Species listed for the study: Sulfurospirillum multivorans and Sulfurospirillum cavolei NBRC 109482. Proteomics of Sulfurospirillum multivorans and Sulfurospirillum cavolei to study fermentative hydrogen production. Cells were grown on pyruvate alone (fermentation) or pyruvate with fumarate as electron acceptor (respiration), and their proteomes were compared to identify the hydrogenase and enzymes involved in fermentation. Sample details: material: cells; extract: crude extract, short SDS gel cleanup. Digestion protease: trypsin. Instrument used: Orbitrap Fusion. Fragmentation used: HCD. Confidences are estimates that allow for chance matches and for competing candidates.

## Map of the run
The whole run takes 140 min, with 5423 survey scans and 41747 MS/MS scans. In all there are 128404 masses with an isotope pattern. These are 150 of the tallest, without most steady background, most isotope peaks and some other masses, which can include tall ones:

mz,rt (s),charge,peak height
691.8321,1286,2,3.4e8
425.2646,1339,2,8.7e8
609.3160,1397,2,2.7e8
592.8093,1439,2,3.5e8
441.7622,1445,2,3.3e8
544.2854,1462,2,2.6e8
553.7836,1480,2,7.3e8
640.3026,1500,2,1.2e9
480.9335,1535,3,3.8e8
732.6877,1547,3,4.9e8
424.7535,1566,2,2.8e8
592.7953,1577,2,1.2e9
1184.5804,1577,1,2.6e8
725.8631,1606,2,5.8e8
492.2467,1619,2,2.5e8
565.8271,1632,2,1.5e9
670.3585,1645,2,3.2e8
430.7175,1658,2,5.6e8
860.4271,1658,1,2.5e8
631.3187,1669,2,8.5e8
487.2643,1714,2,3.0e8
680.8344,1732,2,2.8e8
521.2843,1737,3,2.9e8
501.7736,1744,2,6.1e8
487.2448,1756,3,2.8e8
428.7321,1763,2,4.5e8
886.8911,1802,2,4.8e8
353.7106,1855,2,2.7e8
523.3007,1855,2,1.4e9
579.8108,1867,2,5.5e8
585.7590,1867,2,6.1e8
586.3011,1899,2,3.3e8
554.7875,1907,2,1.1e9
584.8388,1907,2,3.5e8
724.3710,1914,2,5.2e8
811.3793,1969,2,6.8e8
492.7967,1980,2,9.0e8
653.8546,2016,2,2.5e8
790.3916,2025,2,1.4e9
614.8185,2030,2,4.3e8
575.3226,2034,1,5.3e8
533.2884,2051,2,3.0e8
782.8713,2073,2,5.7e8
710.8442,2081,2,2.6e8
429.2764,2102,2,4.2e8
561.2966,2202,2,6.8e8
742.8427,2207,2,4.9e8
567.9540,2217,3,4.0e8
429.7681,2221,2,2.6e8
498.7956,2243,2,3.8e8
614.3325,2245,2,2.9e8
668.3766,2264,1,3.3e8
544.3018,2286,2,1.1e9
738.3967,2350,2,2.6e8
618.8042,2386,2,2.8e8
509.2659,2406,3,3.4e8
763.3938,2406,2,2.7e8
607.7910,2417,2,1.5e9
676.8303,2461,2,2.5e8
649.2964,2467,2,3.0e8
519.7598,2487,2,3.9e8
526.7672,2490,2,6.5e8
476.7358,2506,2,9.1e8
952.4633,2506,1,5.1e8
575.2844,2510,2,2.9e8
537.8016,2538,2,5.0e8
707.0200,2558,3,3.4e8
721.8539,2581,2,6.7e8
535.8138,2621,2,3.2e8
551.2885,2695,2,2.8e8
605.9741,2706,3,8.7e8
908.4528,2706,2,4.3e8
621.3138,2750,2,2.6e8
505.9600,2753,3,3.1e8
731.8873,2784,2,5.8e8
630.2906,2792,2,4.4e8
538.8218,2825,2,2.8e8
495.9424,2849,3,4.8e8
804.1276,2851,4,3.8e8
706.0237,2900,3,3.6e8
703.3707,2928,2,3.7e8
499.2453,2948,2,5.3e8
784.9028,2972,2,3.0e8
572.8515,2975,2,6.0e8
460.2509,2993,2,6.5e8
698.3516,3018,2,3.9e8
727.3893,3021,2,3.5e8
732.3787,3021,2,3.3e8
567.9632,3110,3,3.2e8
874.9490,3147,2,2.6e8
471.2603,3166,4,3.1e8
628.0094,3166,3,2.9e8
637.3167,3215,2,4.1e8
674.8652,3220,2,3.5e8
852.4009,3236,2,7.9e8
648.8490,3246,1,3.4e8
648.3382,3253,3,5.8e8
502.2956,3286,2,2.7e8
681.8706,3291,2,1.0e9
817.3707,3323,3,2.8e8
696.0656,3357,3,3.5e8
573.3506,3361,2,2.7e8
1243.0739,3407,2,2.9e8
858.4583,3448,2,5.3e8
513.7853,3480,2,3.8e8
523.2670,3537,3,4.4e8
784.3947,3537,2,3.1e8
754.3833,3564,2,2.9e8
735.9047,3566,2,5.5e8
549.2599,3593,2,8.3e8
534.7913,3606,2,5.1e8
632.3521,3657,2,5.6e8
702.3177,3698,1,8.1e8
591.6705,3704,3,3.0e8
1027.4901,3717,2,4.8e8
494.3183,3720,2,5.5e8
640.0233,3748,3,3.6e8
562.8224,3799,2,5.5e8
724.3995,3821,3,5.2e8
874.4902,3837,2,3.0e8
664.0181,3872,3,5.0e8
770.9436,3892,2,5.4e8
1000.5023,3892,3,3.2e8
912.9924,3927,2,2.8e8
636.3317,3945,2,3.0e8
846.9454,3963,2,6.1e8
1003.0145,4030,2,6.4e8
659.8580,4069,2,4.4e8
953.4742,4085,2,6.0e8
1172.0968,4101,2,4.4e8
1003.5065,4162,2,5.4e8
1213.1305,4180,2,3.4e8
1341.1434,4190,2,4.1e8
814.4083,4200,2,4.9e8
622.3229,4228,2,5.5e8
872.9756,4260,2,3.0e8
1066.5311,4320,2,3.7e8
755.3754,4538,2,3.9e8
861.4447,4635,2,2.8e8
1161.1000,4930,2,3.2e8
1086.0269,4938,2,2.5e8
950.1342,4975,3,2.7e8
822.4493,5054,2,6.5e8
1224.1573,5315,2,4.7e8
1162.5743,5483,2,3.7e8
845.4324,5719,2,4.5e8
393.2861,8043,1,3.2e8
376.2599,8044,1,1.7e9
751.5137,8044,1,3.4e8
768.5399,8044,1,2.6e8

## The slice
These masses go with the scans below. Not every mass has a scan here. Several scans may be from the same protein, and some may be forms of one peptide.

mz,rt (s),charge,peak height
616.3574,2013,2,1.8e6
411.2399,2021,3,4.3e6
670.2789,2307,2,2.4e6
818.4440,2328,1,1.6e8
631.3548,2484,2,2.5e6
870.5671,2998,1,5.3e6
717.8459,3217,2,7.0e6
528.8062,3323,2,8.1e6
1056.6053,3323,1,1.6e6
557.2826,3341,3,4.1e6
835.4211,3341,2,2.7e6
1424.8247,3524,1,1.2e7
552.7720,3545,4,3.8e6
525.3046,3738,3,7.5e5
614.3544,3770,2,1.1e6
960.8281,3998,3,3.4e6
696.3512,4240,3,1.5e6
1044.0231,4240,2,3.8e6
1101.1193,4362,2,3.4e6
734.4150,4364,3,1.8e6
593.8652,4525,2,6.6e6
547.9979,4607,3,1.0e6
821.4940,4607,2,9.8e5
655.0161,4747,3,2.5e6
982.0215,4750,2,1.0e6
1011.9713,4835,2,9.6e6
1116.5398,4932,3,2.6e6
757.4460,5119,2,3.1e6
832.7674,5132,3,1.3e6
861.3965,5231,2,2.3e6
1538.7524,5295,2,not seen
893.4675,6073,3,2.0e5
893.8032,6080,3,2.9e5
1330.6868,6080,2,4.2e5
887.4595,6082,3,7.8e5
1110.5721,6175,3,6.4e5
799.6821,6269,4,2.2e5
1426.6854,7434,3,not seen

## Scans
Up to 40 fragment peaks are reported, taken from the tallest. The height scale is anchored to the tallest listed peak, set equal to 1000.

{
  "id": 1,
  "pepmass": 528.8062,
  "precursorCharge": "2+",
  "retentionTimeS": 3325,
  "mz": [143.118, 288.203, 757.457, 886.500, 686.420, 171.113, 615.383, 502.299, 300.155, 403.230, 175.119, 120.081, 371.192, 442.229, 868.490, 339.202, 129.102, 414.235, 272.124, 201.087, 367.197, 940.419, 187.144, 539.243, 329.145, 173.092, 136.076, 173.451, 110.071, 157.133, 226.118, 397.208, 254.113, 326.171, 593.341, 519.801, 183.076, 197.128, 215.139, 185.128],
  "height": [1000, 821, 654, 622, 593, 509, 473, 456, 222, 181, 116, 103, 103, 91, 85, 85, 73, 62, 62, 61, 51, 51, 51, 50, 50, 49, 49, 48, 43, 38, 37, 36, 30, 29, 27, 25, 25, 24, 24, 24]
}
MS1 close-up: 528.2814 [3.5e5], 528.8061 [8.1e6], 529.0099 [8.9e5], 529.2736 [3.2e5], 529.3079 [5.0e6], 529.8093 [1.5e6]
Ion assignments: y1 +R (175.119); y2 +L (288.203); y3 +D (403.230); y4 +V (502.299); y5 +I (615.383); y6 +A (686.420); y7 +A (757.457); y8 +E (886.500); b2 +GI (171.113); b3 +E (300.155); b4 +A (371.192); b5 +A (442.229); y8-H2O (868.490); a2 (143.118); a5 (414.235); p-H2O²⁺ (519.801); int. AI-CO (157.133); int. EA-CO (173.092); int. EA-H2O (183.076); int. AI (185.128); int. EA (201.087); int. EAA-H2O (254.113); int. EAA (272.124)
Plausible peptides:
* GIEAAIVDLR, probability 0.99
Source protein: 1-deoxy-D-xylulose-5-phosphate synthase (dxs, A0AA86AJA6)

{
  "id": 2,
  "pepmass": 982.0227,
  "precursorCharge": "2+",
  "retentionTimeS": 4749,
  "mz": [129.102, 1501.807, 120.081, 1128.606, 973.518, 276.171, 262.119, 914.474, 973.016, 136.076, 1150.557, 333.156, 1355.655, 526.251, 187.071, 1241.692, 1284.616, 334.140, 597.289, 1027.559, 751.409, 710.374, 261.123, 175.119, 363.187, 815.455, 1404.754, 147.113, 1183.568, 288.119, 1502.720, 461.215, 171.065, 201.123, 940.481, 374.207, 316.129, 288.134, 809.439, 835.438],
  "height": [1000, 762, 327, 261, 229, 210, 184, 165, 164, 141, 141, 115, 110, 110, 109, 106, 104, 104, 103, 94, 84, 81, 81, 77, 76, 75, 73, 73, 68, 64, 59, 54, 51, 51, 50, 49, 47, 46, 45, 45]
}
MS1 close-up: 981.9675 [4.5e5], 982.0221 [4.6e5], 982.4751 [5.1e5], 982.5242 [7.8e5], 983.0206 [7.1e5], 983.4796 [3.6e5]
Ion assignments: y1 +R (175.119); y6 (751.409); y7 +Y (914.474); y8 +I (1027.559); y9 +T (1128.606); y10 +I (1241.692); y11 +Y (1404.754); y12 +P (1501.807); y13²⁺ +K (815.455); b2 +EG (187.071); b3 +F (334.140); b7 (835.438); b3-H2O (316.129); p-H2O²⁺ (973.016); int. PY (261.123); int. FK (276.171); int. PYI (374.207); immonium F (120.081); immonium Y (136.076); p-H2O²⁺ iso1 (973.518)
Plausible peptides:
* EGFKPYITIYSTFLQR, probability 0.99
Source protein: 1-deoxy-D-xylulose-5-phosphate synthase (dxs, A0AA86AJA6)

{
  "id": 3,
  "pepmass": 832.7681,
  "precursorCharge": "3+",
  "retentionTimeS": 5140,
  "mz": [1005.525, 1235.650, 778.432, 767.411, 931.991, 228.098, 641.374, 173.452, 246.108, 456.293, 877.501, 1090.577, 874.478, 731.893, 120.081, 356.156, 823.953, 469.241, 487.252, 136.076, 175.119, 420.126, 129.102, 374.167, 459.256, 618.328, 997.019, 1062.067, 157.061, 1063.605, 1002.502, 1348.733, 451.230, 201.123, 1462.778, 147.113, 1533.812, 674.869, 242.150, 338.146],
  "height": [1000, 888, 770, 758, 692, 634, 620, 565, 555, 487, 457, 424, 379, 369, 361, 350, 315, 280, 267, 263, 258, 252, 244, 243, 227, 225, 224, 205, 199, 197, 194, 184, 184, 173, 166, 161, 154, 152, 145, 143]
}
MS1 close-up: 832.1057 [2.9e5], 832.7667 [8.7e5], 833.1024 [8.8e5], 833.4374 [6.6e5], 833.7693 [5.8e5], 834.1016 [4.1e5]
Ion assignments: y1 +R (175.119); y4 +PLA (456.293); y6 +GQ (641.374); y7 +H (778.432); y8 +V (877.501); y10 +SV (1063.605); y12 +GD (1235.650); y12²⁺ (618.328); y13 +I (1348.733); y13²⁺ (674.869); y14 +N (1462.778); y14²⁺ (731.893); y15 +A (1533.812); y15²⁺ (767.411); y16²⁺ +L (823.953); y17²⁺ +T (874.478); y18²⁺ +D (931.991); y19²⁺ +F (1005.525); y20²⁺ +L (1062.067); y21²⁺ +G (1090.577); b3 +SSA (246.108); b5 +AG (374.167); b6 +L (487.252); y19-NH3²⁺ (997.019); b2-H2O (157.061); b3-H2O (228.098); b5-H2O (356.156); b6-H2O (469.241); a6 (459.256); int. AGL (242.150); immonium F (120.081)
Plausible peptides:
* SSAAGLFDTLANIGDSVVHGQPLAR, probability 0.99
Source protein: Desuccinylase/aspartoacylase subfamily peptidase (SMUL_1007, A0AA86DXQ4)

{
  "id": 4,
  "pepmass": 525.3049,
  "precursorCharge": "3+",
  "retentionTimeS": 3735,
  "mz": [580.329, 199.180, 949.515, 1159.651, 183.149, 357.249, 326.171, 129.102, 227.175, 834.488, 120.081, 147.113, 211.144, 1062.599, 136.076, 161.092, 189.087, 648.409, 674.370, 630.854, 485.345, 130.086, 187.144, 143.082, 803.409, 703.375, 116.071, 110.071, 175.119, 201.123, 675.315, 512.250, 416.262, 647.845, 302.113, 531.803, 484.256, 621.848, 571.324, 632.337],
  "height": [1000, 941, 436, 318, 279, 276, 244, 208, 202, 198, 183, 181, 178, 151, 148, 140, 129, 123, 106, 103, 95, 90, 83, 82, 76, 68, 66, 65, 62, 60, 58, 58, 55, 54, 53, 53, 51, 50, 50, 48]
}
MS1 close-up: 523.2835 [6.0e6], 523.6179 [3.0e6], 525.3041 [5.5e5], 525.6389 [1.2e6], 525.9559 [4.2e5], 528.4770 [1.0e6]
Ion assignments: y1 +K (147.113); y3 +PL (357.249); y4 +K (485.345); y5 +Y (648.409); y6 +W (834.488); y7 +D (949.515); y8 +L (1062.599); y8²⁺ (531.803); y9 +P (1159.651); y9²⁺ (580.329); y10²⁺ +T (630.854); y11²⁺ +S (674.370); b2 +II (227.175); y1-H2O (129.102); y1-NH3 (130.086); y9-H2O²⁺ (571.324); y10-H2O²⁺ (621.848); a2 (199.180); int. ST-CO (161.092); int. PL-CO (183.149); int. ST (189.087); int. IS (201.123); int. PL (211.144); int. DW (302.113); int. PLD (326.171); int. PLDW (512.250); int. PLDWY (675.315); int. PLDWYK (803.409); immonium Y (136.076)
Plausible peptides:
* IISTPLDWYKPLK, probability 0.99
Source protein: DUF2442 domain-containing protein (SMUL_0721, A0AA86AJQ9)

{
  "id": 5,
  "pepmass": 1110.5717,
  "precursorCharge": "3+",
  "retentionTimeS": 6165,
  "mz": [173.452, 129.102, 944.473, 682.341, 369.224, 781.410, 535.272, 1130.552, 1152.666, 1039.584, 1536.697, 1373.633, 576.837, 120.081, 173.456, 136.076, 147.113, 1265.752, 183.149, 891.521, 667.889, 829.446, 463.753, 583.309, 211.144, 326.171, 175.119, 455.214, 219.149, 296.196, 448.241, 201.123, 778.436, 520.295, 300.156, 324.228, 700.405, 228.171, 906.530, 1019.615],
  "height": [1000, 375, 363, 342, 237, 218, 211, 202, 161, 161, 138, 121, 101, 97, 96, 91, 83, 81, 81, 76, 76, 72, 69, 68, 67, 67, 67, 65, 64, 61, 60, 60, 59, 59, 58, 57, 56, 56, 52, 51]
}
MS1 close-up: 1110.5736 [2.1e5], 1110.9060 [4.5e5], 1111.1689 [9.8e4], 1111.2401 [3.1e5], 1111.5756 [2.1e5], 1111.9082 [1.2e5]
Ion assignments: y1 +K (147.113); y4 +DSV (448.241); y5 +S (535.272); y6 +F (682.341); y7 +V (781.410); y8 +Y (944.473); y9 +W (1130.552); y11 +DQ (1373.633); y12 +Y (1536.697); b6 (700.405); b7 +E (829.446); b8²⁺ +P (463.753); b9 +L (1039.584); b9²⁺ (520.295); b10 +L (1152.666); b10²⁺ (576.837); b11 +I (1265.752); y1-H2O (129.102); y2-H2O (228.171); b12-H2O²⁺ (667.889); a2 (219.149); int. PL-CO (183.149); int. IS (201.123); int. PL (211.144); int. PLL (324.228); int. PLD (326.171); int. PLDE (455.214); immonium F (120.081); immonium Y (136.076)
Plausible peptides:
* FVKPLDEPLLISLAQEYDQWYVFSDSVK, probability 0.99
Source protein: 1-deoxy-D-xylulose-5-phosphate synthase (dxs, A0AA86AJA6)

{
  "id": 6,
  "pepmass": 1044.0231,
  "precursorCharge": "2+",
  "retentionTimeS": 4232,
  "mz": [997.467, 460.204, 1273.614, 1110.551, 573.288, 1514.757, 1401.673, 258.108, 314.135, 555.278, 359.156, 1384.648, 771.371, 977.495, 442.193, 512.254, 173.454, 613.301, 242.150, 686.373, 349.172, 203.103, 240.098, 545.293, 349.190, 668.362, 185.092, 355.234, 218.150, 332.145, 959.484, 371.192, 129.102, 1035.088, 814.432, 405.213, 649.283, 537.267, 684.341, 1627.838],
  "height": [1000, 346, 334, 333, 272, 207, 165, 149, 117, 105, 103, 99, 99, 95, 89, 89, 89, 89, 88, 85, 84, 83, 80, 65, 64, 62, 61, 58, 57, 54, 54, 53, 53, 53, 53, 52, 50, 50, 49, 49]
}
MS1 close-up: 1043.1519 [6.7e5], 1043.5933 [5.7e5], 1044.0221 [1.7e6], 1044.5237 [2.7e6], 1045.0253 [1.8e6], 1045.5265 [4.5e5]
Ion assignments: y2 +AK (218.150); y3 +M (349.190); y4 +Y (512.254); y5 +T (613.301); y6 +A (684.341); y7 +S (771.371); y9 +PE (997.467); y10 +L (1110.551); y11 +Y (1273.614); y12 +Q (1401.673); y13 +L (1514.757); y14 +I (1627.838); b2 +TT (203.103); b3 +E (332.145); b4 +Q (460.204); b5 +I (573.288); b6 +L (686.373); b7 +Q (814.432); b8 +Y (977.495); y1-H2O (129.102); y12-NH3 (1384.648); b2-H2O (185.092); b3-H2O (314.135); b4-H2O (442.193); b5-H2O (555.278); b6-H2O (668.362); b8-H2O (959.484); a5 (545.293); int. EQ-H2O (240.098); int. QI (242.150); int. EQ (258.108); int. QIL (355.234); int. TEQ (359.156); int. EQI (371.192); int. LQY (405.213); int. PESATY (649.283)
Plausible peptides:
* TTEQILQYLPESATYMAK, probability 0.99
Source protein: 1-deoxy-D-xylulose-5-phosphate synthase (dxs, A0AA86AJA6)

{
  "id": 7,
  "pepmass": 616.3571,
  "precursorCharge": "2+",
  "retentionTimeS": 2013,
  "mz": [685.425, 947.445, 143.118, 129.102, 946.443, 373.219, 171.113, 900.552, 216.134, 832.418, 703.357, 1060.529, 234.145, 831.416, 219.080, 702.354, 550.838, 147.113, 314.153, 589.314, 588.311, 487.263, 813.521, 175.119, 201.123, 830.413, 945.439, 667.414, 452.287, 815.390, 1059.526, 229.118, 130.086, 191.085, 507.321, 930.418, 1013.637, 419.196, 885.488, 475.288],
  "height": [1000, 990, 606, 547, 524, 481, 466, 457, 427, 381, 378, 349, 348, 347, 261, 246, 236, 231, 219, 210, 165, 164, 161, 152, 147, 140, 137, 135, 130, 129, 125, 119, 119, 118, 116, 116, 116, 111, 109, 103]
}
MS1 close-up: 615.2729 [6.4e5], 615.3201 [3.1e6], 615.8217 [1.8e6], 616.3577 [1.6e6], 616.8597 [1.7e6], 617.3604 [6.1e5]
Ion assignments: y1 +K (147.113); y2 +S (234.145); y5 +GAI (475.288); y7 +PI (685.425); y8 +K (813.521); y9 +S (900.552); y10 +I (1013.637); y10²⁺ (507.321); y11²⁺ +S (550.838); b2 +MS (219.080); b4 +IS (419.196); b9 (885.488); y1-H2O (129.102); y1-NH3 (130.086); y2-H2O (216.134); y7-H2O (667.414); b3-H2O (314.153); a2 (191.085); int. PIGAI (452.287)
Plausible peptides:
* MSISKPIGAISK, probability 0.99
Source protein: 1-deoxy-D-xylulose-5-phosphate synthase (dxs, A0AA86AJA6)
Likely interfering peptide: GLLDQNTNPTR, 2+, precursor 614.82. Ions: b2 (171.113); y1 (175.119); y3 (373.219); y4 (487.263); y5 (588.311); y6 (702.354); y7 (830.413); y8 (945.439)

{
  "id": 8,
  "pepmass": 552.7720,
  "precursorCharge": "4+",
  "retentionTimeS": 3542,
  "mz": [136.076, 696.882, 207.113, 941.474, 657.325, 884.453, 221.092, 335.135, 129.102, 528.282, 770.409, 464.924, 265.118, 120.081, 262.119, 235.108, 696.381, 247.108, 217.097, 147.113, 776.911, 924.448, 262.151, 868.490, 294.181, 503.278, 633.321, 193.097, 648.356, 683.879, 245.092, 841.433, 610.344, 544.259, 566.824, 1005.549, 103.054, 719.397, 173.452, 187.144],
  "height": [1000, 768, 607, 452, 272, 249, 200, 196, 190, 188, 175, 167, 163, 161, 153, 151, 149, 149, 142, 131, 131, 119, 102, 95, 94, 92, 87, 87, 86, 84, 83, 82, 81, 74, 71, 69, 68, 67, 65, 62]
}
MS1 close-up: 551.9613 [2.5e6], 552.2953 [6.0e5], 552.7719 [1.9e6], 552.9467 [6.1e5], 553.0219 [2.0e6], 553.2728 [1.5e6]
Ion assignments: y1 +K (147.113); y8 (868.490); y9 +H (1005.549); y9²⁺ (503.278); y11²⁺ +IT (610.344); y12²⁺ +F (683.879); y13²⁺ +A (719.397); y14²⁺ +D (776.911); y15²⁺ +E (841.433); b2 +SF (235.108); y1-H2O (129.102); b2-H2O (217.097); a2 (207.113); immonium F (120.081); immonium Y (136.076)
Plausible peptides:
* SFEYEDAFITHGATHLIEK, probability 0.99
Source protein: 1-deoxy-D-xylulose-5-phosphate synthase (dxs, A0AA86AJA6)

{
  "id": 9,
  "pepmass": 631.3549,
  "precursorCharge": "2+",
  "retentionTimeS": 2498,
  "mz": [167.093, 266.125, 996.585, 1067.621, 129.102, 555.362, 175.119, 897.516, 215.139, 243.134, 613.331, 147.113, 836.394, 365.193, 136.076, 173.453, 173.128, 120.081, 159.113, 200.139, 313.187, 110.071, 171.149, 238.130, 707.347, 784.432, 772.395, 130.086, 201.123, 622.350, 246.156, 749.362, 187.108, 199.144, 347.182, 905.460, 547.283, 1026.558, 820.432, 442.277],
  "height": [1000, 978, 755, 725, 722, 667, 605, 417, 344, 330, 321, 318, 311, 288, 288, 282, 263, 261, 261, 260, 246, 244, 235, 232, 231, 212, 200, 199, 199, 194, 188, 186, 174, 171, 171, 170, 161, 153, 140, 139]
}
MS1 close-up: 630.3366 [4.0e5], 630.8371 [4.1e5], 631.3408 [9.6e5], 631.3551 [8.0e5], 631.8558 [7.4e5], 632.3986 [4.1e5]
Ion assignments: y1 +K (147.113); b2 +IS (201.123); y1-H2O (129.102); y1-NH3 (130.086); a2 (173.128); p-H2O²⁺ (622.350)
Plausible peptides:
* ISDQSGTSLILK, probability 0.50
* anything else, probability 0.50
Source protein: 5-methylthioribose kinase (mtnK, A0AA86DXM2), if the peptide is right

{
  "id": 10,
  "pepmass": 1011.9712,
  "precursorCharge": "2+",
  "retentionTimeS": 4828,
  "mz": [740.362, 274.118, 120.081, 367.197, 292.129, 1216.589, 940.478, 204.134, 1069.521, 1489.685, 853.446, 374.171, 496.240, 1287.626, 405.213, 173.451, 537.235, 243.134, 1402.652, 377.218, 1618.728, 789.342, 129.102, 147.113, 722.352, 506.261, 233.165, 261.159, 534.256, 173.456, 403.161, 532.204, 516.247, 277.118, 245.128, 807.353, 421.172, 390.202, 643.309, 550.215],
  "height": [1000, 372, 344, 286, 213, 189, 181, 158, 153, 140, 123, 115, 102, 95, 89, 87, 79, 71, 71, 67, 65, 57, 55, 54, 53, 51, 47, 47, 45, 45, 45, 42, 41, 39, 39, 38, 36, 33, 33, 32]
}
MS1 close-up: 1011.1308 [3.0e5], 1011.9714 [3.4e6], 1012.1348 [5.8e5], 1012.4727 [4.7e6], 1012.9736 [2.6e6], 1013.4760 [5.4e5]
Ion assignments: y1 +K (147.113); y2 +G (204.134); y3 +Y (367.197); y4 +E (496.240); y5 +F (643.309); y6 +P (740.362); y7 +L (853.446); y8 +S (940.478); y9 +E (1069.521); y10 +F (1216.589); y11 +A (1287.626); y12 +D (1402.652); y13 +S (1489.685); y14 +E (1618.728); b3 +GSF (292.129); b4 +L (405.213); b5 +E (534.256); b8 +SDA (807.353); y1-H2O (129.102); y6-H2O (722.352); b3-H2O (274.118); b5-H2O (516.247); b8-H2O (789.342); a4 (377.218); a5 (506.261); int. FL-CO (233.165); int. LE (243.134); int. PF (245.128); int. FL (261.159); int. FE (277.118); int. PFE (374.171); int. FLE (390.202); int. SDAF (421.172); int. PFEY (537.235); immonium F (120.081)
Plausible peptides:
* GSFLESDAFESLPFEYGK, probability 0.99
Source protein: 1-deoxy-D-xylulose-5-phosphate synthase (dxs, A0AA86AJA6)

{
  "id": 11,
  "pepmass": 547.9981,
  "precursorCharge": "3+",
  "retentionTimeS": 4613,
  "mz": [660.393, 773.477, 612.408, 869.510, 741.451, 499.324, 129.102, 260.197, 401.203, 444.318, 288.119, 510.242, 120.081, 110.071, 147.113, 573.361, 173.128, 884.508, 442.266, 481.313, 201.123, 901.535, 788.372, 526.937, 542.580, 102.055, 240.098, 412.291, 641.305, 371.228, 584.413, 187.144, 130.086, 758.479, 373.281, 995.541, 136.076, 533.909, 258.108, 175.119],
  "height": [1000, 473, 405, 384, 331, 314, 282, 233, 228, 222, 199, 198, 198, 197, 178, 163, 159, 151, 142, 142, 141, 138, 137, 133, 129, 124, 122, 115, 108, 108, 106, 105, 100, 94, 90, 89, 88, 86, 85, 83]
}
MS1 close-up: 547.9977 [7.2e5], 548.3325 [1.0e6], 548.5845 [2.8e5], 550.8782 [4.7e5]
Ion assignments: y1 +K (147.113); y2 +L (260.197); y3 +I (373.281); y3²⁺ (187.144); y4 +A (444.318); y5 +E (573.361); y6 +S (660.393); y7 +L (773.477); y8 +Q (901.535); b4 (412.291); b5 +S (499.324); b6 +I (612.408); b7 +E (741.451); b7²⁺ (371.228); b8 +Q (869.510); y1-H2O (129.102); y1-NH3 (130.086); y8-NH3 (884.508); y8-H2O²⁺ (442.266); b5-H2O (481.313); a6 (584.413); int. IS-CO (173.128); int. IS (201.123); int. EQ-H2O (240.098); int. EQ (258.108); int. SEA (288.119); int. LSEA (401.203); immonium E (102.055)
Plausible peptides:
* KLGISIEQLSEAILK, probability 0.99
Source protein: 1-deoxy-D-xylulose-5-phosphate synthase (dxs, A0AA86AJA6)

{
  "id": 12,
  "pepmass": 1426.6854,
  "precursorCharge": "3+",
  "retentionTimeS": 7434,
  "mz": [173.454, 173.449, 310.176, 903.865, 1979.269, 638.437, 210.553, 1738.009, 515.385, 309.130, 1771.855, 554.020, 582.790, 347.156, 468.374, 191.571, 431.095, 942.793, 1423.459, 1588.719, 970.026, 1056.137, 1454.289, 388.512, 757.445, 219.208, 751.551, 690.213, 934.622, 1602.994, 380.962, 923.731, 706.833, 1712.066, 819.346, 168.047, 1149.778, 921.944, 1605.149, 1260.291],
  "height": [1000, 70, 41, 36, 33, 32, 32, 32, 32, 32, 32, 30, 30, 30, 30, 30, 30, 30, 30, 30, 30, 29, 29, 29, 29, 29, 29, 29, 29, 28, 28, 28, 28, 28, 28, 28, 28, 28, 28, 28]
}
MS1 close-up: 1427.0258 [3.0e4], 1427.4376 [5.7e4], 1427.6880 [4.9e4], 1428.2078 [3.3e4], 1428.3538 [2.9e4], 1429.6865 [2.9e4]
Ion assignments: nothing assigned
Plausible peptides: none found

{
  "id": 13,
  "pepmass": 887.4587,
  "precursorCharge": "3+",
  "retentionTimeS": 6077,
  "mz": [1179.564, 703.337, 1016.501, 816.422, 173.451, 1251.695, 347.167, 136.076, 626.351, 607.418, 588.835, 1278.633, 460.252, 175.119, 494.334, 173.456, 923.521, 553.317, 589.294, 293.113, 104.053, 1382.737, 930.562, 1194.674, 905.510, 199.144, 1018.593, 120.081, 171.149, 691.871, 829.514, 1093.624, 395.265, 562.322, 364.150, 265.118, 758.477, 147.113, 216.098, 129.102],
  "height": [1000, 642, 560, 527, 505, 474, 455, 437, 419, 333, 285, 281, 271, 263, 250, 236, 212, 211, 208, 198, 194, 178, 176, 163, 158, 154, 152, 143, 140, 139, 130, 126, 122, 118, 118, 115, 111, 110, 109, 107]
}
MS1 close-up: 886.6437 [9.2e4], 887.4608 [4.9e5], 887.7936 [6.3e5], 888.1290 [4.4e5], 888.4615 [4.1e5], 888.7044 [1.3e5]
Ion assignments: y1 +R (175.119); y3 +GD (347.167); y4 +L (460.252); y5 +E (589.294); y6 +N (703.337); y7 +L (816.422); y9 +EA (1016.501); y10 +Y (1179.564); y11 +V (1278.633); b5 (494.334); b6 +I (607.418); b10 (923.521); b13 +LSA (1194.674); b14 +G (1251.695); b15 +M (1382.737); b10-H2O (905.510); b11-H2O (1018.593); int. SAG (216.098); int. YE-CO (265.118); int. YE (293.113); int. YEA (364.150); int. PIAL (395.265); immonium M (104.053); immonium Y (136.076)
Plausible peptides:
* VPIALIGDGSLSAGMVYEALNELGDR, probability 0.95
Source protein: 1-deoxy-D-xylulose-5-phosphate synthase (dxs, A0AA86AJA6)

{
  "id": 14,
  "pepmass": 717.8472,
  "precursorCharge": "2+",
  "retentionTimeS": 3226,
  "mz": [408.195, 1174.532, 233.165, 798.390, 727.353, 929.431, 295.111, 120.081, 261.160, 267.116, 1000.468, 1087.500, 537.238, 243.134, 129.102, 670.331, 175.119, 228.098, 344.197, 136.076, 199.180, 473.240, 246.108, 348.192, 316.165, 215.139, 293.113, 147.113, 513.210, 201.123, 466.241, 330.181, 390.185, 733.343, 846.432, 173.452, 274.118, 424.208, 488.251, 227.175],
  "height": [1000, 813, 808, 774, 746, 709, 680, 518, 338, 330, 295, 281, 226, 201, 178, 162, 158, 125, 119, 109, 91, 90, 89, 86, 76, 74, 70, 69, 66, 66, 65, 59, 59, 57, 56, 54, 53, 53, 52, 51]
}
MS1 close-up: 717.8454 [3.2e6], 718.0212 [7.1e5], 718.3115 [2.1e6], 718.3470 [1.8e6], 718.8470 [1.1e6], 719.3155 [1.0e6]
Ion assignments: y1 +R (175.119); y3 +YQ (466.241); y5 +GF (670.331); y6 +G (727.353); y7 +A (798.390); y8 +M (929.431); y9 +A (1000.468); y10 +S (1087.500); y11 +S (1174.532); b2 +FL (261.160); b3 +S (348.192); b3-H2O (330.181); b5-H2O (488.251); a2 (233.165); int. LS (201.123); int. SSA-H2O (228.098); int. SSA (246.108); immonium F (120.081); immonium Y (136.076)
Plausible peptides:
* FLSSAMAGGFYQR, probability 0.99
Source protein: 1-deoxy-D-xylulose-5-phosphate synthase (dxs, A0AA86AJA6)

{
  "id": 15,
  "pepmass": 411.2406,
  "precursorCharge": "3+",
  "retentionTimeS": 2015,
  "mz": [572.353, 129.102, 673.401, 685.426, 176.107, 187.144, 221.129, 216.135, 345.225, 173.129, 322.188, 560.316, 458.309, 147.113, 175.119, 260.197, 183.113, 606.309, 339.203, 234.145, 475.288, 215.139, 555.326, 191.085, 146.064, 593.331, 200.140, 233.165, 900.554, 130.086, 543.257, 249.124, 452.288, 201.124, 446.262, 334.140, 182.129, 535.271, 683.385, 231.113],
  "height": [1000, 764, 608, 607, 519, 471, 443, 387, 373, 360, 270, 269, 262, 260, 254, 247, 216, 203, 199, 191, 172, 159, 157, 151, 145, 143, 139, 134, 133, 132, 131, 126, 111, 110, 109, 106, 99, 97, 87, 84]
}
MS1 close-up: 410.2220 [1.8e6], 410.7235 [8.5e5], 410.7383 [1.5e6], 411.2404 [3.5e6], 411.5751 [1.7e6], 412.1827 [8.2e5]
The same neutral mass as scan 7, in a different charge state and at about the same time. The peaks in common include that scan's y1, y2, y5, y7 and y9.
Ion assignments: y1 +K (147.113); y2 +S (234.145); y5 +GAI (475.288); y7 +PI (685.426); y9 +SK (900.554); y1-H2O (129.102); y1-NH3 (130.086); y2-H2O (216.135); y4-NH3²⁺ (201.124); a2 (191.085); int. PIGA (339.203); int. PIGAI (452.288)
Plausible peptides:
* MSISKPIGAISK, probability 0.90
Source protein: 1-deoxy-D-xylulose-5-phosphate synthase (dxs, A0AA86AJA6)
Likely interfering peptide: FTNLGIR, 2+, precursor 410.74. Ions: y1 (175.119); b2 (249.124); y3 (345.225); y4 (458.309); y5 (572.353); y6 (673.401)

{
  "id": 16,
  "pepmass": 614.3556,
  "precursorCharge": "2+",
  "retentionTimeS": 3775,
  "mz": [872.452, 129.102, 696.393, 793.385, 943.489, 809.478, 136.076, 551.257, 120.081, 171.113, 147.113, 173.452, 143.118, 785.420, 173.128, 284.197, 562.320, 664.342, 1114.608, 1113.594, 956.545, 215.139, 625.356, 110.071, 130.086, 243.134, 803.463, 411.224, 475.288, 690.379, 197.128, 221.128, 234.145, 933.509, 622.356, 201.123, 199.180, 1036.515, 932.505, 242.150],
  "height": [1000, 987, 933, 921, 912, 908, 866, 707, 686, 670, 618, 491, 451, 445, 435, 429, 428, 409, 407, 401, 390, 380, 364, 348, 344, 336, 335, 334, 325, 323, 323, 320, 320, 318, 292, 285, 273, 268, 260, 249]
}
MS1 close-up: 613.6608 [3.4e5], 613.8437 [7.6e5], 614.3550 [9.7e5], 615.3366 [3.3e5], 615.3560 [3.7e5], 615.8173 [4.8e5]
Ion assignments: y1 +K (147.113); y3 +YT (411.224); y5 +TL (625.356); y6 +A (696.393); y7 +L (809.478); y8 +F (956.545); y10 +GT (1114.608); b2 +LG (171.113); y1-H2O (129.102); y1-NH3 (130.086); a2 (143.118); immonium F (120.081); immonium Y (136.076)
Plausible peptides:
* LGTFLATLYTK, probability 0.99
Source protein: 5-methylthioribose kinase (mtnK, A0AA86DXM2)

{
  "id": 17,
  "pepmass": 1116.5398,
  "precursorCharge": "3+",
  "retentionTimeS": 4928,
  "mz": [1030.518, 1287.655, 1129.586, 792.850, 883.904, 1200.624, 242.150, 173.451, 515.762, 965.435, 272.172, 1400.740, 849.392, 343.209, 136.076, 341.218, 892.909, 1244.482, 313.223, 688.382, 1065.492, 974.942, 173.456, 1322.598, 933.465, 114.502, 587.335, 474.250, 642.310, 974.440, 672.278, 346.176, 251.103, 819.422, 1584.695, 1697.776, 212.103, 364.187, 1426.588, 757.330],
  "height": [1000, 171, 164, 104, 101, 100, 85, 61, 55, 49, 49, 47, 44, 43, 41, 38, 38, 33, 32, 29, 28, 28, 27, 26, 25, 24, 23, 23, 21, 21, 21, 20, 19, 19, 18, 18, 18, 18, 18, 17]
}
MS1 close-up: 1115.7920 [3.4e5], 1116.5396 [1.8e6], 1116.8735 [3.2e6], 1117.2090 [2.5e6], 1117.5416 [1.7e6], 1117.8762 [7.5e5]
Ion assignments: y2 +PR (272.172); y3 +A (343.209); y4 +M (474.250); y5 +L (587.335); y6 +T (688.382); y7 +M (819.422); y8 +N (933.465); y9 +P (1030.518); y9²⁺ (515.762); y10 +V (1129.586); y11 +A (1200.624); y12 +S (1287.655); y13 +L (1400.740); b3 +AGI (242.150); b4 +V (341.218); b7 +GED (642.310); b14 (1322.598); b16 +FD (1584.695); b16²⁺ (792.850); b17 +I (1697.776); b17²⁺ (849.392); b18²⁺ +S (892.909); b19²⁺ +Y (974.440); b18-H2O²⁺ (883.904); b19-H2O²⁺ (965.435); b21-H2O²⁺ (1065.492); a4 (313.223); int. PN (212.103); int. SY (251.103); int. ISY-H2O (346.176); int. ISY (364.187); immonium Y (136.076); b19²⁺ iso1 (974.942)
Plausible peptides:
* AGIVGEDGETHQGAFDISYLSAVPNMTLMAPR, probability 0.99
Source protein: 1-deoxy-D-xylulose-5-phosphate synthase (dxs, A0AA86AJA6)

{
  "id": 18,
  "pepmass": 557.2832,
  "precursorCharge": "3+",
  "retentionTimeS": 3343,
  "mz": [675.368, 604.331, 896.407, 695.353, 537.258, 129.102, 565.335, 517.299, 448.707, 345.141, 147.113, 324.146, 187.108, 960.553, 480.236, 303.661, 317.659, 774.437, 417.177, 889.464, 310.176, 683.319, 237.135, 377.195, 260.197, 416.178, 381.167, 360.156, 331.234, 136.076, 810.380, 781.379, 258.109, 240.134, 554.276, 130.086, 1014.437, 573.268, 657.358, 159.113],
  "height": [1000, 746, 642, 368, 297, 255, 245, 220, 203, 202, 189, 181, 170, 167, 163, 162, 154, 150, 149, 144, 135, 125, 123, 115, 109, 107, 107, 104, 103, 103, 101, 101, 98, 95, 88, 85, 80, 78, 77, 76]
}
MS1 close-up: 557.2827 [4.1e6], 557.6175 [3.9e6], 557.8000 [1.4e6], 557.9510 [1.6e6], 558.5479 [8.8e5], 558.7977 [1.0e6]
Ion assignments: y1 +K (147.113); y2 +I (260.197); y3 +A (331.234); y5 +GE (517.299); y6 +S (604.331); y7 +A (675.368); y8 +V (774.437); y9 +D (889.464); b2 +WH (324.146); b3 +G (381.167); b4 +V (480.236); b5 +G (537.258); b6²⁺ +P (317.659); b7 +F (781.379); b8 +D (896.407); b8²⁺ (448.707); y1-H2O (129.102); y1-NH3 (130.086); y7-H2O (657.358); int. GEA (258.109); int. ASGE (345.141); int. PFD (360.156); int. GPFD (417.177)
Plausible peptides:
* WHGVGPFDVASGEAIK, probability 0.99
Source protein: 1-deoxy-D-xylulose-5-phosphate synthase (dxs, A0AA86AJA6)
Likely interfering peptide: VHSVMEASVEKAPNAIAALYK, 4+, precursor 557.80. Ions: b2 (237.135); y2 (310.176); b5 (554.276); y5 (565.335); b6 (683.319); y9 (960.553)

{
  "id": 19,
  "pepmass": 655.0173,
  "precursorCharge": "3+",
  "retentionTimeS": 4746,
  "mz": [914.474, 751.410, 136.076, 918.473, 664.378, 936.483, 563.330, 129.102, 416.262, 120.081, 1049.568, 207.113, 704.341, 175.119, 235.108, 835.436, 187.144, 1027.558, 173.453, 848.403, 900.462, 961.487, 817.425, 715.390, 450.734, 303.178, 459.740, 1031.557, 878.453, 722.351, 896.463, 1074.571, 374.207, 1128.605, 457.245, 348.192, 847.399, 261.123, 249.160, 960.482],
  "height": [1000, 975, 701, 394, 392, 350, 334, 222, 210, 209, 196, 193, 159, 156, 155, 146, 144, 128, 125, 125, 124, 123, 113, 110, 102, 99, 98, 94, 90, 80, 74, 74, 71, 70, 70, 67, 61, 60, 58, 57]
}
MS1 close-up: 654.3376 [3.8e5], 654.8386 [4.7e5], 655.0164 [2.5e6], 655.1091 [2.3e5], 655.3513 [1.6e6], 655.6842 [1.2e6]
Same neutral mass as scan 2, at another charge and at about the same time. The peaks in common include that scan's b7, y1, y6, y7, y8 and y9.
Ion assignments: y1 +R (175.119); y2 +Q (303.178); y3 +L (416.262); y4 +F (563.330); y5 +T (664.378); y6 +S (751.410); y7 +Y (914.474); y8 +I (1027.558); y9 +T (1128.605); b6 (722.351); b7 +I (835.436); b8 +T (936.483); b9 +I (1049.568); y7-H2O (896.463); b6-H2O (704.341); b7-H2O (817.425); b8-H2O (918.473); b8-H2O²⁺ (459.740); b9-H2O (1031.557); int. PY (261.123); int. PYI (374.207); immonium F (120.081); immonium Y (136.076)
Plausible peptides:
* EGFKPYITIYSTFLQR, probability 0.99
Source protein: 1-deoxy-D-xylulose-5-phosphate synthase (dxs, A0AA86AJA6)

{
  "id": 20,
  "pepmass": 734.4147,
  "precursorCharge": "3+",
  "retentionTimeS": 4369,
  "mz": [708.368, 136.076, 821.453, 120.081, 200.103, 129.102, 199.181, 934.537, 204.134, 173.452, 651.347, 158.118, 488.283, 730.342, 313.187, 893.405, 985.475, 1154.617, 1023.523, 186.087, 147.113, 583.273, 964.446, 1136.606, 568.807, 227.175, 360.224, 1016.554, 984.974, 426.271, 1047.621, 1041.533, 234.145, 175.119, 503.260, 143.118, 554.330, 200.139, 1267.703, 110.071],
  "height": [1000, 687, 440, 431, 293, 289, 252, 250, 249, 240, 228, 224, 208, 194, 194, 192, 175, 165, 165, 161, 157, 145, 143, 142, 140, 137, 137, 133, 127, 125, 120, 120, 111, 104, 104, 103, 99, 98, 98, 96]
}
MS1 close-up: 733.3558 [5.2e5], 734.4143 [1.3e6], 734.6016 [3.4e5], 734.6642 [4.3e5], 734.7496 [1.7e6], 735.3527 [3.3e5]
Ion assignments: y1 +K (147.113); y2 +G (204.134); y4 +GV (360.224); y6 +GA (488.283); y7 +Y (651.347); y8 +G (708.368); y9 +L (821.453); y10 +L (934.537); y11 +L (1047.621); b2 +AQ (200.103); b3 +L (313.187); b4 +L (426.271); b5 +Q (554.330); b10 (1041.533); b11 +I (1154.617); b12 +L (1267.703); y1-H2O (129.102); b10-H2O (1023.523); b11-H2O (1136.606); int. QG (186.087); int. LL-CO (199.181); int. LL (227.175); immonium Y (136.076)
Plausible peptides:
* AQLLQQGQSSILLLGYGAGVGK, probability 0.99
Source protein: 1-deoxy-D-xylulose-5-phosphate synthase (dxs, A0AA86AJA6)

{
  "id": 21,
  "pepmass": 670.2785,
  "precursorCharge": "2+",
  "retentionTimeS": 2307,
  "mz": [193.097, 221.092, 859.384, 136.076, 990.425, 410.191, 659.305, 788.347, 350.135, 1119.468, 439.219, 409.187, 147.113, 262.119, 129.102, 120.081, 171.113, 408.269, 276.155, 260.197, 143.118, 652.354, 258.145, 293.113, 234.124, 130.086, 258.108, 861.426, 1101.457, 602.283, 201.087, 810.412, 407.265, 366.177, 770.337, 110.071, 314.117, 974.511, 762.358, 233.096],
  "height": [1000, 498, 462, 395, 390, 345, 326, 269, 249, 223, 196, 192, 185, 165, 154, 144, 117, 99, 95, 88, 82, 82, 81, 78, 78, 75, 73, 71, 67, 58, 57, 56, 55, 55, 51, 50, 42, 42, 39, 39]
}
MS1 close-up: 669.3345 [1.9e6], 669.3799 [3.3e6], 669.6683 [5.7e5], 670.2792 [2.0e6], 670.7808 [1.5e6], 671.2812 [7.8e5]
Ion assignments: y1 +K (147.113); y2 +E (276.155); y3 +Y (439.219); y4 +Y (602.283); y5 +G (659.305); y6 +E (788.347); y7 +A (859.384); y8 +M (990.425); y9 +E (1119.468); b2 +GY (221.092); b3 +E (350.135); y1-H2O (129.102); y1-NH3 (130.086); y2-H2O (258.145); y6-H2O (770.337); y9-H2O (1101.457); a2 (193.097); int. AE (201.087); int. AEG (258.108); int. YE (293.113); immonium Y (136.076)
Plausible peptides:
* GYEMAEGYYEK, probability 0.99
Source protein: 1-deoxy-D-xylulose-5-phosphate synthase (dxs, A0AA86AJA6)
Likely interfering peptide: EVHIVLMDNNR, 2+, precursor 670.34. Ions: b3 (366.177); y6 (762.358); y7 (861.426); y8 (974.511)

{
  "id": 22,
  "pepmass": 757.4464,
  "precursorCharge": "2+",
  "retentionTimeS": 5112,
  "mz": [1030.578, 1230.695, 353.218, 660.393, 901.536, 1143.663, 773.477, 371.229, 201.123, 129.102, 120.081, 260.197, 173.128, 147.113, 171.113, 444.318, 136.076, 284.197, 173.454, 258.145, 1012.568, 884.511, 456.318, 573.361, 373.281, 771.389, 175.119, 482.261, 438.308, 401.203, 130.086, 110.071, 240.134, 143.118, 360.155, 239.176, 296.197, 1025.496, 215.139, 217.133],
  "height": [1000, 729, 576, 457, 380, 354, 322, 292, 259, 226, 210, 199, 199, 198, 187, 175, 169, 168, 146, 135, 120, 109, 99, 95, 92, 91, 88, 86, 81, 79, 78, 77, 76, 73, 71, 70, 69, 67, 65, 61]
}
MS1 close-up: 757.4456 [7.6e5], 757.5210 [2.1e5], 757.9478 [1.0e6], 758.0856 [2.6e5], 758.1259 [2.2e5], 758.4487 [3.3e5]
Relative to scan 11, the neutral mass is about 128.09 Da lighter. Shared peaks include scan 11's y1, y2, y3, y4, y5, y6, y7 and y8. Moved by the same mass: scan 11's b4 to 284.197 (b3 here), b5 to 371.229 (b4 here).
Ion assignments: y1 +K (147.113); y2 +L (260.197); y3 +I (373.281); y4 +A (444.318); y5 +E (573.361); y6 +S (660.393); y7 +L (773.477); y8 +Q (901.536); y9 +E (1030.578); y10 +I (1143.663); y11 +S (1230.695); b2 +LG (171.113); b3 +I (284.197); b4 +S (371.229); y1-H2O (129.102); y1-NH3 (130.086); y8-NH3 (884.511); y9-H2O (1012.568); b4-H2O (353.218); a2 (143.118); int. IS-CO (173.128); int. IS (201.123); int. GIS-H2O (240.134); int. GIS (258.145); int. LSEA (401.203)
Plausible peptides:
* LGISIEQLSEAILK, probability 0.99
Source protein: 1-deoxy-D-xylulose-5-phosphate synthase (dxs, A0AA86AJA6)

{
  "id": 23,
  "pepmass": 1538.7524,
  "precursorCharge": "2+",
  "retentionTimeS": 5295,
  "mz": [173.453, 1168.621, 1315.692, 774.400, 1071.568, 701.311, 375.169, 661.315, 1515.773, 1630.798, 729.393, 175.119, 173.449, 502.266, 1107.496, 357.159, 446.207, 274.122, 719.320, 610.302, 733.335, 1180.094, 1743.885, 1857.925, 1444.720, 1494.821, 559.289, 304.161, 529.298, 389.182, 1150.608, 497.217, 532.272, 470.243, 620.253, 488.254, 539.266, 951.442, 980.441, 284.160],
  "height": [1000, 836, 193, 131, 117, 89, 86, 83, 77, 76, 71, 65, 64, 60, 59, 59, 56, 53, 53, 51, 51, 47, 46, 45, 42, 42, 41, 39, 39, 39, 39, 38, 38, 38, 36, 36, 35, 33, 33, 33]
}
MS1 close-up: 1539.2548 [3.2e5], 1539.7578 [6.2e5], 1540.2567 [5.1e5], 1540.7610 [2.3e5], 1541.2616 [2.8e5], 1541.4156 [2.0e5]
Ion assignments: nothing assigned
Plausible peptides: unknown
Part of the spectrum fits: LC(cam)TIAC(cam)PYGAINIDAEFPPSIIEEVER, 2+, precursor 1539.26. Ions: y1 (175.119); b2 (274.122); y2 (304.161); b3 (375.169); b4 (488.254); y4 (532.272); b5 (559.289); y5 (661.315); b6 (719.320); y6 (774.400); y9 (1071.568); b10 (1107.496); y10 (1168.621); y11 (1315.692); y13 (1515.773); y14 (1630.798); y15 (1743.885); y16 (1857.925)

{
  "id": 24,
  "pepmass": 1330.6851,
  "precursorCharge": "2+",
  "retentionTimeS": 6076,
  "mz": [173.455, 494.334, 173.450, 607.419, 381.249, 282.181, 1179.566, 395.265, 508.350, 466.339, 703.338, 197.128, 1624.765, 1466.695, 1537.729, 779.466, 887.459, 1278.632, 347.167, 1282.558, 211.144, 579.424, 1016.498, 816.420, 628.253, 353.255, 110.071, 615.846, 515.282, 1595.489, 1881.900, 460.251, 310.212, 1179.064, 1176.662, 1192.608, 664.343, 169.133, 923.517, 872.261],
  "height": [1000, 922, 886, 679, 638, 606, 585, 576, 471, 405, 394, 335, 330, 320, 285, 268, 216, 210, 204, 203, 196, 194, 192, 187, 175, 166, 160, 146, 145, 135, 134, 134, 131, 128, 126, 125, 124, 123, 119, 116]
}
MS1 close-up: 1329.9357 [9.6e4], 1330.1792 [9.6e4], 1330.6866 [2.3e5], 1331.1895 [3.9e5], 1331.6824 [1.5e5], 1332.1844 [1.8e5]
Same neutral mass as scan 13, at another charge and at about the same time. The peaks in common include scan 13's b10, y3, y4, y6, y7, y9, y10 and y11.
Ion assignments: y3 +GDR (347.167); y4 +L (460.251); y6 +NE (703.338); y7 +L (816.420); y8 +A (887.459); y9 +E (1016.498); y10 +Y (1179.566); y11 +V (1278.632); y13 +GM (1466.695); y14 +A (1537.729); y15 +S (1624.765); y18 +GSL (1881.900); b2 +VP (197.128); b3 +I (310.212); b4 +A (381.249); b5 +L (494.334); b6 +I (607.419); b8 +GD (779.466); b10 +GS (923.517); b13-H2O (1176.662); a2 (169.133); a4 (353.255); a5 (466.339); a6 (579.424); int. PI (211.144); int. PIA (282.181); int. PIAL (395.265); int. PIALI (508.350)
Plausible peptides:
* VPIALIGDGSLSAGMVYEALNELGDR, probability 0.99
Source protein: 1-deoxy-D-xylulose-5-phosphate synthase (dxs, A0AA86AJA6)

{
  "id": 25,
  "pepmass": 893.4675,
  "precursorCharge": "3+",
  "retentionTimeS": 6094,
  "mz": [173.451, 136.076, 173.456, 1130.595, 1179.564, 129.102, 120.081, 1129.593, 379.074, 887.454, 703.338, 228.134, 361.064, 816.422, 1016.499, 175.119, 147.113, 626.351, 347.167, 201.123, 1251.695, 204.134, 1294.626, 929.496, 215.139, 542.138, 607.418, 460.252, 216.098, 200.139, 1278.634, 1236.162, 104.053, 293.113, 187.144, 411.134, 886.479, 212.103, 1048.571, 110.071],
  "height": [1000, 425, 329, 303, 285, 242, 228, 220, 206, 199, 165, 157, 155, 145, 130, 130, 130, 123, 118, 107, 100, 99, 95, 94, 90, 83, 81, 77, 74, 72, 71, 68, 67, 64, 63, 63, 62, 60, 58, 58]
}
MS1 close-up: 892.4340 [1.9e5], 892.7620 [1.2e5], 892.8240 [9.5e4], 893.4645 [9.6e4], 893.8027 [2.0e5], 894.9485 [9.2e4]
Ion assignments: y1 +R (175.119); y3 +GD (347.167); y4 +L (460.252); y6 +NE (703.338); y7 +L (816.422); y8 +A (887.454); y9 +E (1016.499); y10 +Y (1179.564); y11 +V (1278.634); b6 (607.418); b14 (1251.695); int. SAG (216.098); immonium M (104.053); immonium Y (136.076)
Plausible peptides:
* VPIALIGDGSLSAGM(ox)VYEALNELGDR isolated at M+2, probability 0.90
Source protein: 1-deoxy-D-xylulose-5-phosphate synthase (dxs, A0AA86AJA6)

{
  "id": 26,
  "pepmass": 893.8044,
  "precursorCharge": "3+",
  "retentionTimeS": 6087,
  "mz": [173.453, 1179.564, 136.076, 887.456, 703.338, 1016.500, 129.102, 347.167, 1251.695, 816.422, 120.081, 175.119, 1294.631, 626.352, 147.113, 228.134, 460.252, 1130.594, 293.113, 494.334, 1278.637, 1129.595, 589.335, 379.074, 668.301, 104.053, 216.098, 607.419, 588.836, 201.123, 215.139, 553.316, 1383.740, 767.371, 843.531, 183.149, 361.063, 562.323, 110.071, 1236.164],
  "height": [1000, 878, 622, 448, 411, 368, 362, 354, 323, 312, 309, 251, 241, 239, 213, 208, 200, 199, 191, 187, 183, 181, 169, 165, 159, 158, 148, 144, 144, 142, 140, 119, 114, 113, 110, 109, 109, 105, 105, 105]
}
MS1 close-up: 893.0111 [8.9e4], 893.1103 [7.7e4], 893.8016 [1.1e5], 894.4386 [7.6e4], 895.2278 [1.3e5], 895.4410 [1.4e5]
Ion assignments: y1 +R (175.119); y3 +GD (347.167); y4 +L (460.252); y6 +NE (703.338); y7 +L (816.422); y8 +A (887.456); y9 +E (1016.500); y10 +Y (1179.564); y11 +V (1278.637); b5 (494.334); b6 +I (607.419); b14 (1251.695); int. SL (201.123); int. SAG (216.098); int. LN (228.134); int. YE (293.113); immonium M (104.053); immonium Y (136.076)
Plausible peptides:
* VPIALIGDGSLSAGM(ox)VYEALNELGDR isolated at M+3, probability 0.90
Source protein: 1-deoxy-D-xylulose-5-phosphate synthase (dxs, A0AA86AJA6)

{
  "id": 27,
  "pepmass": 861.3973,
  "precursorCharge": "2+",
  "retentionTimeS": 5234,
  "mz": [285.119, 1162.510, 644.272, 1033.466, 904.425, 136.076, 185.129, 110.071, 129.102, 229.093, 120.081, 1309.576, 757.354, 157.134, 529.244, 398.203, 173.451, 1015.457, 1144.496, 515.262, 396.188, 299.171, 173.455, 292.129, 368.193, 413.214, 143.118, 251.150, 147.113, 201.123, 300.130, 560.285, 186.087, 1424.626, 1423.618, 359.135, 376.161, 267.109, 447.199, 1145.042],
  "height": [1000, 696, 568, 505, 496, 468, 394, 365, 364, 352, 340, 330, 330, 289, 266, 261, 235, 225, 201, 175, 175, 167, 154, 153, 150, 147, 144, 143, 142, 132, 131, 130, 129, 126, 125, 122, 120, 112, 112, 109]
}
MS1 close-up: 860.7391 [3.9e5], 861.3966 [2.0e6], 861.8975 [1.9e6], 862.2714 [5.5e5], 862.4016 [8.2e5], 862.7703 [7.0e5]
Ion assignments: y2 +HE (285.119); y3 +L (398.203); y4 +M (529.244); y5 +D (644.272); y6 +I (757.354); y7 +F (904.425); y8 +E (1033.466); y9 +E (1162.510); y10 +F (1309.576); y11 +N (1423.618); b2 +IA (185.129); b3 +N (299.171); b4 +N (413.214); b5 +F (560.285); y2-H2O (267.109); y8-H2O (1015.457); y9-H2O (1144.496); b4-NH3 (396.188); a2 (157.134); int. AN (186.087); int. NN (229.093); int. LH (251.150); int. ANN (300.130); int. NNF (376.161); int. ANNF (447.199); immonium H (110.071); immonium F (120.081); y11 iso1 (1424.626)
Plausible peptides:
* IANNFEEFIDMLHE, probability 0.99
Source protein: SMI1/KNR4 family protein (SMUL_2070, A0AA86AM40)

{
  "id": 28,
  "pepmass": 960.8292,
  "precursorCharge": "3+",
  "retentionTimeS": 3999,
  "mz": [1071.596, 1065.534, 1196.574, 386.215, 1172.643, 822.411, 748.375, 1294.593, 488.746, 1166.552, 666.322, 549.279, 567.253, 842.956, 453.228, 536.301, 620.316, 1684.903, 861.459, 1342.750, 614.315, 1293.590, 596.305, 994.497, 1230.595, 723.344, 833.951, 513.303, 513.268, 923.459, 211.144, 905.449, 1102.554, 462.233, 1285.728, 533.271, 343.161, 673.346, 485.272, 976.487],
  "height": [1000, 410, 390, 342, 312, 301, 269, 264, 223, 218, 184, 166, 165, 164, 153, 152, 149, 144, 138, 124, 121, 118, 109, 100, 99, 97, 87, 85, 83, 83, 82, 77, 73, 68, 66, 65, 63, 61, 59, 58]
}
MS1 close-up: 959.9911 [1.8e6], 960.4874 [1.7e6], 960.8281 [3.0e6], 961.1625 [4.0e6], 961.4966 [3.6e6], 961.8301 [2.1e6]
Ion assignments: y3 +PNR (386.215); y4 +Y (549.279); y5 +A (620.316); y6 +Q (748.375); y7 +I (861.459); y9 +PL (1071.596); y9²⁺ (536.301); y10 +T (1172.643); y11 +L (1285.728); y12 +G (1342.750); y16 (1684.903); y16²⁺ (842.956); b5 (567.253); b6 +V (666.322); b7 +G (723.344); b8 +V (822.411); b9 +T (923.459); b9²⁺ (462.233); b10 +A (994.497); b11 +A (1065.534); b11²⁺ (533.271); b12 +M (1196.574); b19²⁺ (905.449); y16-H2O²⁺ (833.951); b9-H2O²⁺ (453.228); b10-H2O (976.487); b10-H2O²⁺ (488.746); int. PL (211.144); int. PSGT (343.161); int. PSGTGL (513.268)
Plausible peptides:
* THDNVVGVTAAMPSGTGLTPLIQAYPNR, probability 0.99
Source protein: 1-deoxy-D-xylulose-5-phosphate synthase (dxs, A0AA86AJA6)

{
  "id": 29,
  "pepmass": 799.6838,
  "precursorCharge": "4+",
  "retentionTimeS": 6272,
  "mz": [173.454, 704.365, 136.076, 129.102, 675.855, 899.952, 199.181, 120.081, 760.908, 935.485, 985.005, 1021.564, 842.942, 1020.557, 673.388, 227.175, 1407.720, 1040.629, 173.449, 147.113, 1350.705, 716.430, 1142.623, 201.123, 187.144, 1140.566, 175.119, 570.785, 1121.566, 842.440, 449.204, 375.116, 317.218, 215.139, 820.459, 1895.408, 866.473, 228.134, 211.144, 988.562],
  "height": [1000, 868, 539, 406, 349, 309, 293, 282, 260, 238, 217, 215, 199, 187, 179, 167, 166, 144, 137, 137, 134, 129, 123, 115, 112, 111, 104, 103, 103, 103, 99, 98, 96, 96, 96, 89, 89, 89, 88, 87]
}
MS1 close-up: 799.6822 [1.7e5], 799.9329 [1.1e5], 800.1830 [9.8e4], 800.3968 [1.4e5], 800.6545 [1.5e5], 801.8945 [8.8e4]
Ion assignments: y1 +R (175.119); y6 (716.430); y10 (1140.566); y10²⁺ (570.785); y12 +PI (1350.705); y12²⁺ (675.855); y13 +G (1407.720); y13²⁺ (704.365); y14²⁺ +I (760.908); y15²⁺ +Y (842.440); y16²⁺ +D (899.952); y18²⁺ +GI (985.005); b2 +LI (227.175); a2 (199.181); int. IT-CO (187.144); int. SL (201.123); int. PI (211.144); int. IT (215.139); int. GIDY (449.204); immonium F (120.081); immonium Y (136.076); y15²⁺ iso1 (842.942)
Plausible peptides:
* LITPGILFEELGIDYIGPIDGHDVESLIR isolated at M+1, probability 0.90
Source protein: 1-deoxy-D-xylulose-5-phosphate synthase (dxs, A0AA86AJA6)

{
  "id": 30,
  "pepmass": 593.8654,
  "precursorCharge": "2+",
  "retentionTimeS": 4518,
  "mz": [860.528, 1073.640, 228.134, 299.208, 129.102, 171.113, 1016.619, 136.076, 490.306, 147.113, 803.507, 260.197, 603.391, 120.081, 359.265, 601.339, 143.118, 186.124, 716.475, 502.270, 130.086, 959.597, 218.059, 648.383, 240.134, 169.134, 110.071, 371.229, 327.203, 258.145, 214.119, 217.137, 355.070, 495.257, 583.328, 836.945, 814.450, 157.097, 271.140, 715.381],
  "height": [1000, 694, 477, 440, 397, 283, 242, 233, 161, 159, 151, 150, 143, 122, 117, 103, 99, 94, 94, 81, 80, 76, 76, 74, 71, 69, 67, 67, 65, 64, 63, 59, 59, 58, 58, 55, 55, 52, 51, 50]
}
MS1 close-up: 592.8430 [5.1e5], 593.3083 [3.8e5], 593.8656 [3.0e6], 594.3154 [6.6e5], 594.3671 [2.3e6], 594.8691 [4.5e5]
Ion assignments: y1 +K (147.113); y2 +L (260.197); y3 +V (359.265); y4 +M (490.306); y5 +L (603.391); y6 +L (716.475); y7 +S (803.507); y8 +G (860.528); y9 +V (959.597); y10 +G (1016.619); y11 +G (1073.640); b2 +IG (171.113); b3 +G (228.134); b4 +V (327.203); y1-H2O (129.102); y1-NH3 (130.086); a2 (143.118); a4 (299.208); int. GV (157.097); int. GGV (214.119); int. GSL-H2O (240.134); int. GSL (258.145); int. GGVG (271.140); int. GSLL (371.229)
Plausible peptides:
* IGGVGSLLMVLK, probability 0.99
Source protein: 1-deoxy-D-xylulose-5-phosphate synthase (dxs, A0AA86AJA6)

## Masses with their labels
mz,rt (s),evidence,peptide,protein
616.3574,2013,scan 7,MSISKPIGAISK,dxs
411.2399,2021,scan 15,MSISKPIGAISK,dxs
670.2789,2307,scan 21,GYEMAEGYYEK,dxs
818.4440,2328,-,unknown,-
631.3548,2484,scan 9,ISDQSGTSLILK (uncertain),"mtnK, if the peptide is right"
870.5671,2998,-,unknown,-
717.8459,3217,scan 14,FLSSAMAGGFYQR,dxs
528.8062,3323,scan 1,GIEAAIVDLR,dxs
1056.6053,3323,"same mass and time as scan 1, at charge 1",GIEAAIVDLR,dxs
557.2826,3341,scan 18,WHGVGPFDVASGEAIK,dxs
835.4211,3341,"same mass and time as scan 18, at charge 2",WHGVGPFDVASGEAIK,dxs
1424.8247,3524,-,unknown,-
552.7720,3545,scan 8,SFEYEDAFITHGATHLIEK,dxs
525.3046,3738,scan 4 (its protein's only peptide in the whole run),IISTPLDWYKPLK,DUF2442 domain-containing protein (A0AA86AJQ9) (rests on one peptide)
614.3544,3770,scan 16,LGTFLATLYTK,mtnK
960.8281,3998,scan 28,THDNVVGVTAAMPSGTGLTPLIQAYPNR,dxs
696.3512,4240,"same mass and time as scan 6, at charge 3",TTEQILQYLPESATYMAK,dxs
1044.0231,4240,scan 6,TTEQILQYLPESATYMAK,dxs
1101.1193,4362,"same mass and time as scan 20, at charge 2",AQLLQQGQSSILLLGYGAGVGK,dxs
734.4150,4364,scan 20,AQLLQQGQSSILLLGYGAGVGK,dxs
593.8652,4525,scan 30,IGGVGSLLMVLK,dxs
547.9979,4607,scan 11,KLGISIEQLSEAILK,dxs
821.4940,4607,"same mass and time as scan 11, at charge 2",KLGISIEQLSEAILK,dxs
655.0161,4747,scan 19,EGFKPYITIYSTFLQR,dxs
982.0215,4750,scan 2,EGFKPYITIYSTFLQR,dxs
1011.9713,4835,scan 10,GSFLESDAFESLPFEYGK,dxs
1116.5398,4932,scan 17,AGIVGEDGETHQGAFDISYLSAVPNMTLMAPR,dxs
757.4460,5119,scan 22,LGISIEQLSEAILK,dxs
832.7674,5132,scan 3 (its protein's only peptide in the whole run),SSAAGLFDTLANIGDSVVHGQPLAR,Desuccinylase/aspartoacylase subfamily peptidase (A0AA86DXQ4) (rests on one peptide)
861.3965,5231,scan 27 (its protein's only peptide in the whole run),IANNFEEFIDMLHE,SMI1/KNR4 family protein (A0AA86AM40) (rests on one peptide)
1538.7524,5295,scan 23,unknown,-
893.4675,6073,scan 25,VPIALIGDGSLSAGM(ox)VYEALNELGDR isolated at M+2,dxs
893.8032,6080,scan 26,VPIALIGDGSLSAGM(ox)VYEALNELGDR isolated at M+3,dxs
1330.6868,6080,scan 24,VPIALIGDGSLSAGMVYEALNELGDR,dxs
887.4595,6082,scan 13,VPIALIGDGSLSAGMVYEALNELGDR,dxs
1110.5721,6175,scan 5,FVKPLDEPLLISLAQEYDQWYVFSDSVK,dxs
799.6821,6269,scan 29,LITPGILFEELGIDYIGPIDGHDVESLIR isolated at M+1,dxs
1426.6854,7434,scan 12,unknown,-

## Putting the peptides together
- Scans 1, 2, 5, 6, 7, 8, 10, 11, 13, 14, 15, 17, 18, 19, 20, 21, 22, 24, 25, 26, 28, 29 and 30: 18 peptides of 1-deoxy-D-xylulose-5-phosphate synthase (dxs, A0AA86AJA6). These scans cover residues 131-156, 169-193, 197-214, 222-250, 273-299, 320-347, 368-383, 406-437, 463-502, 514-563 and 574-607 of its 610 residues.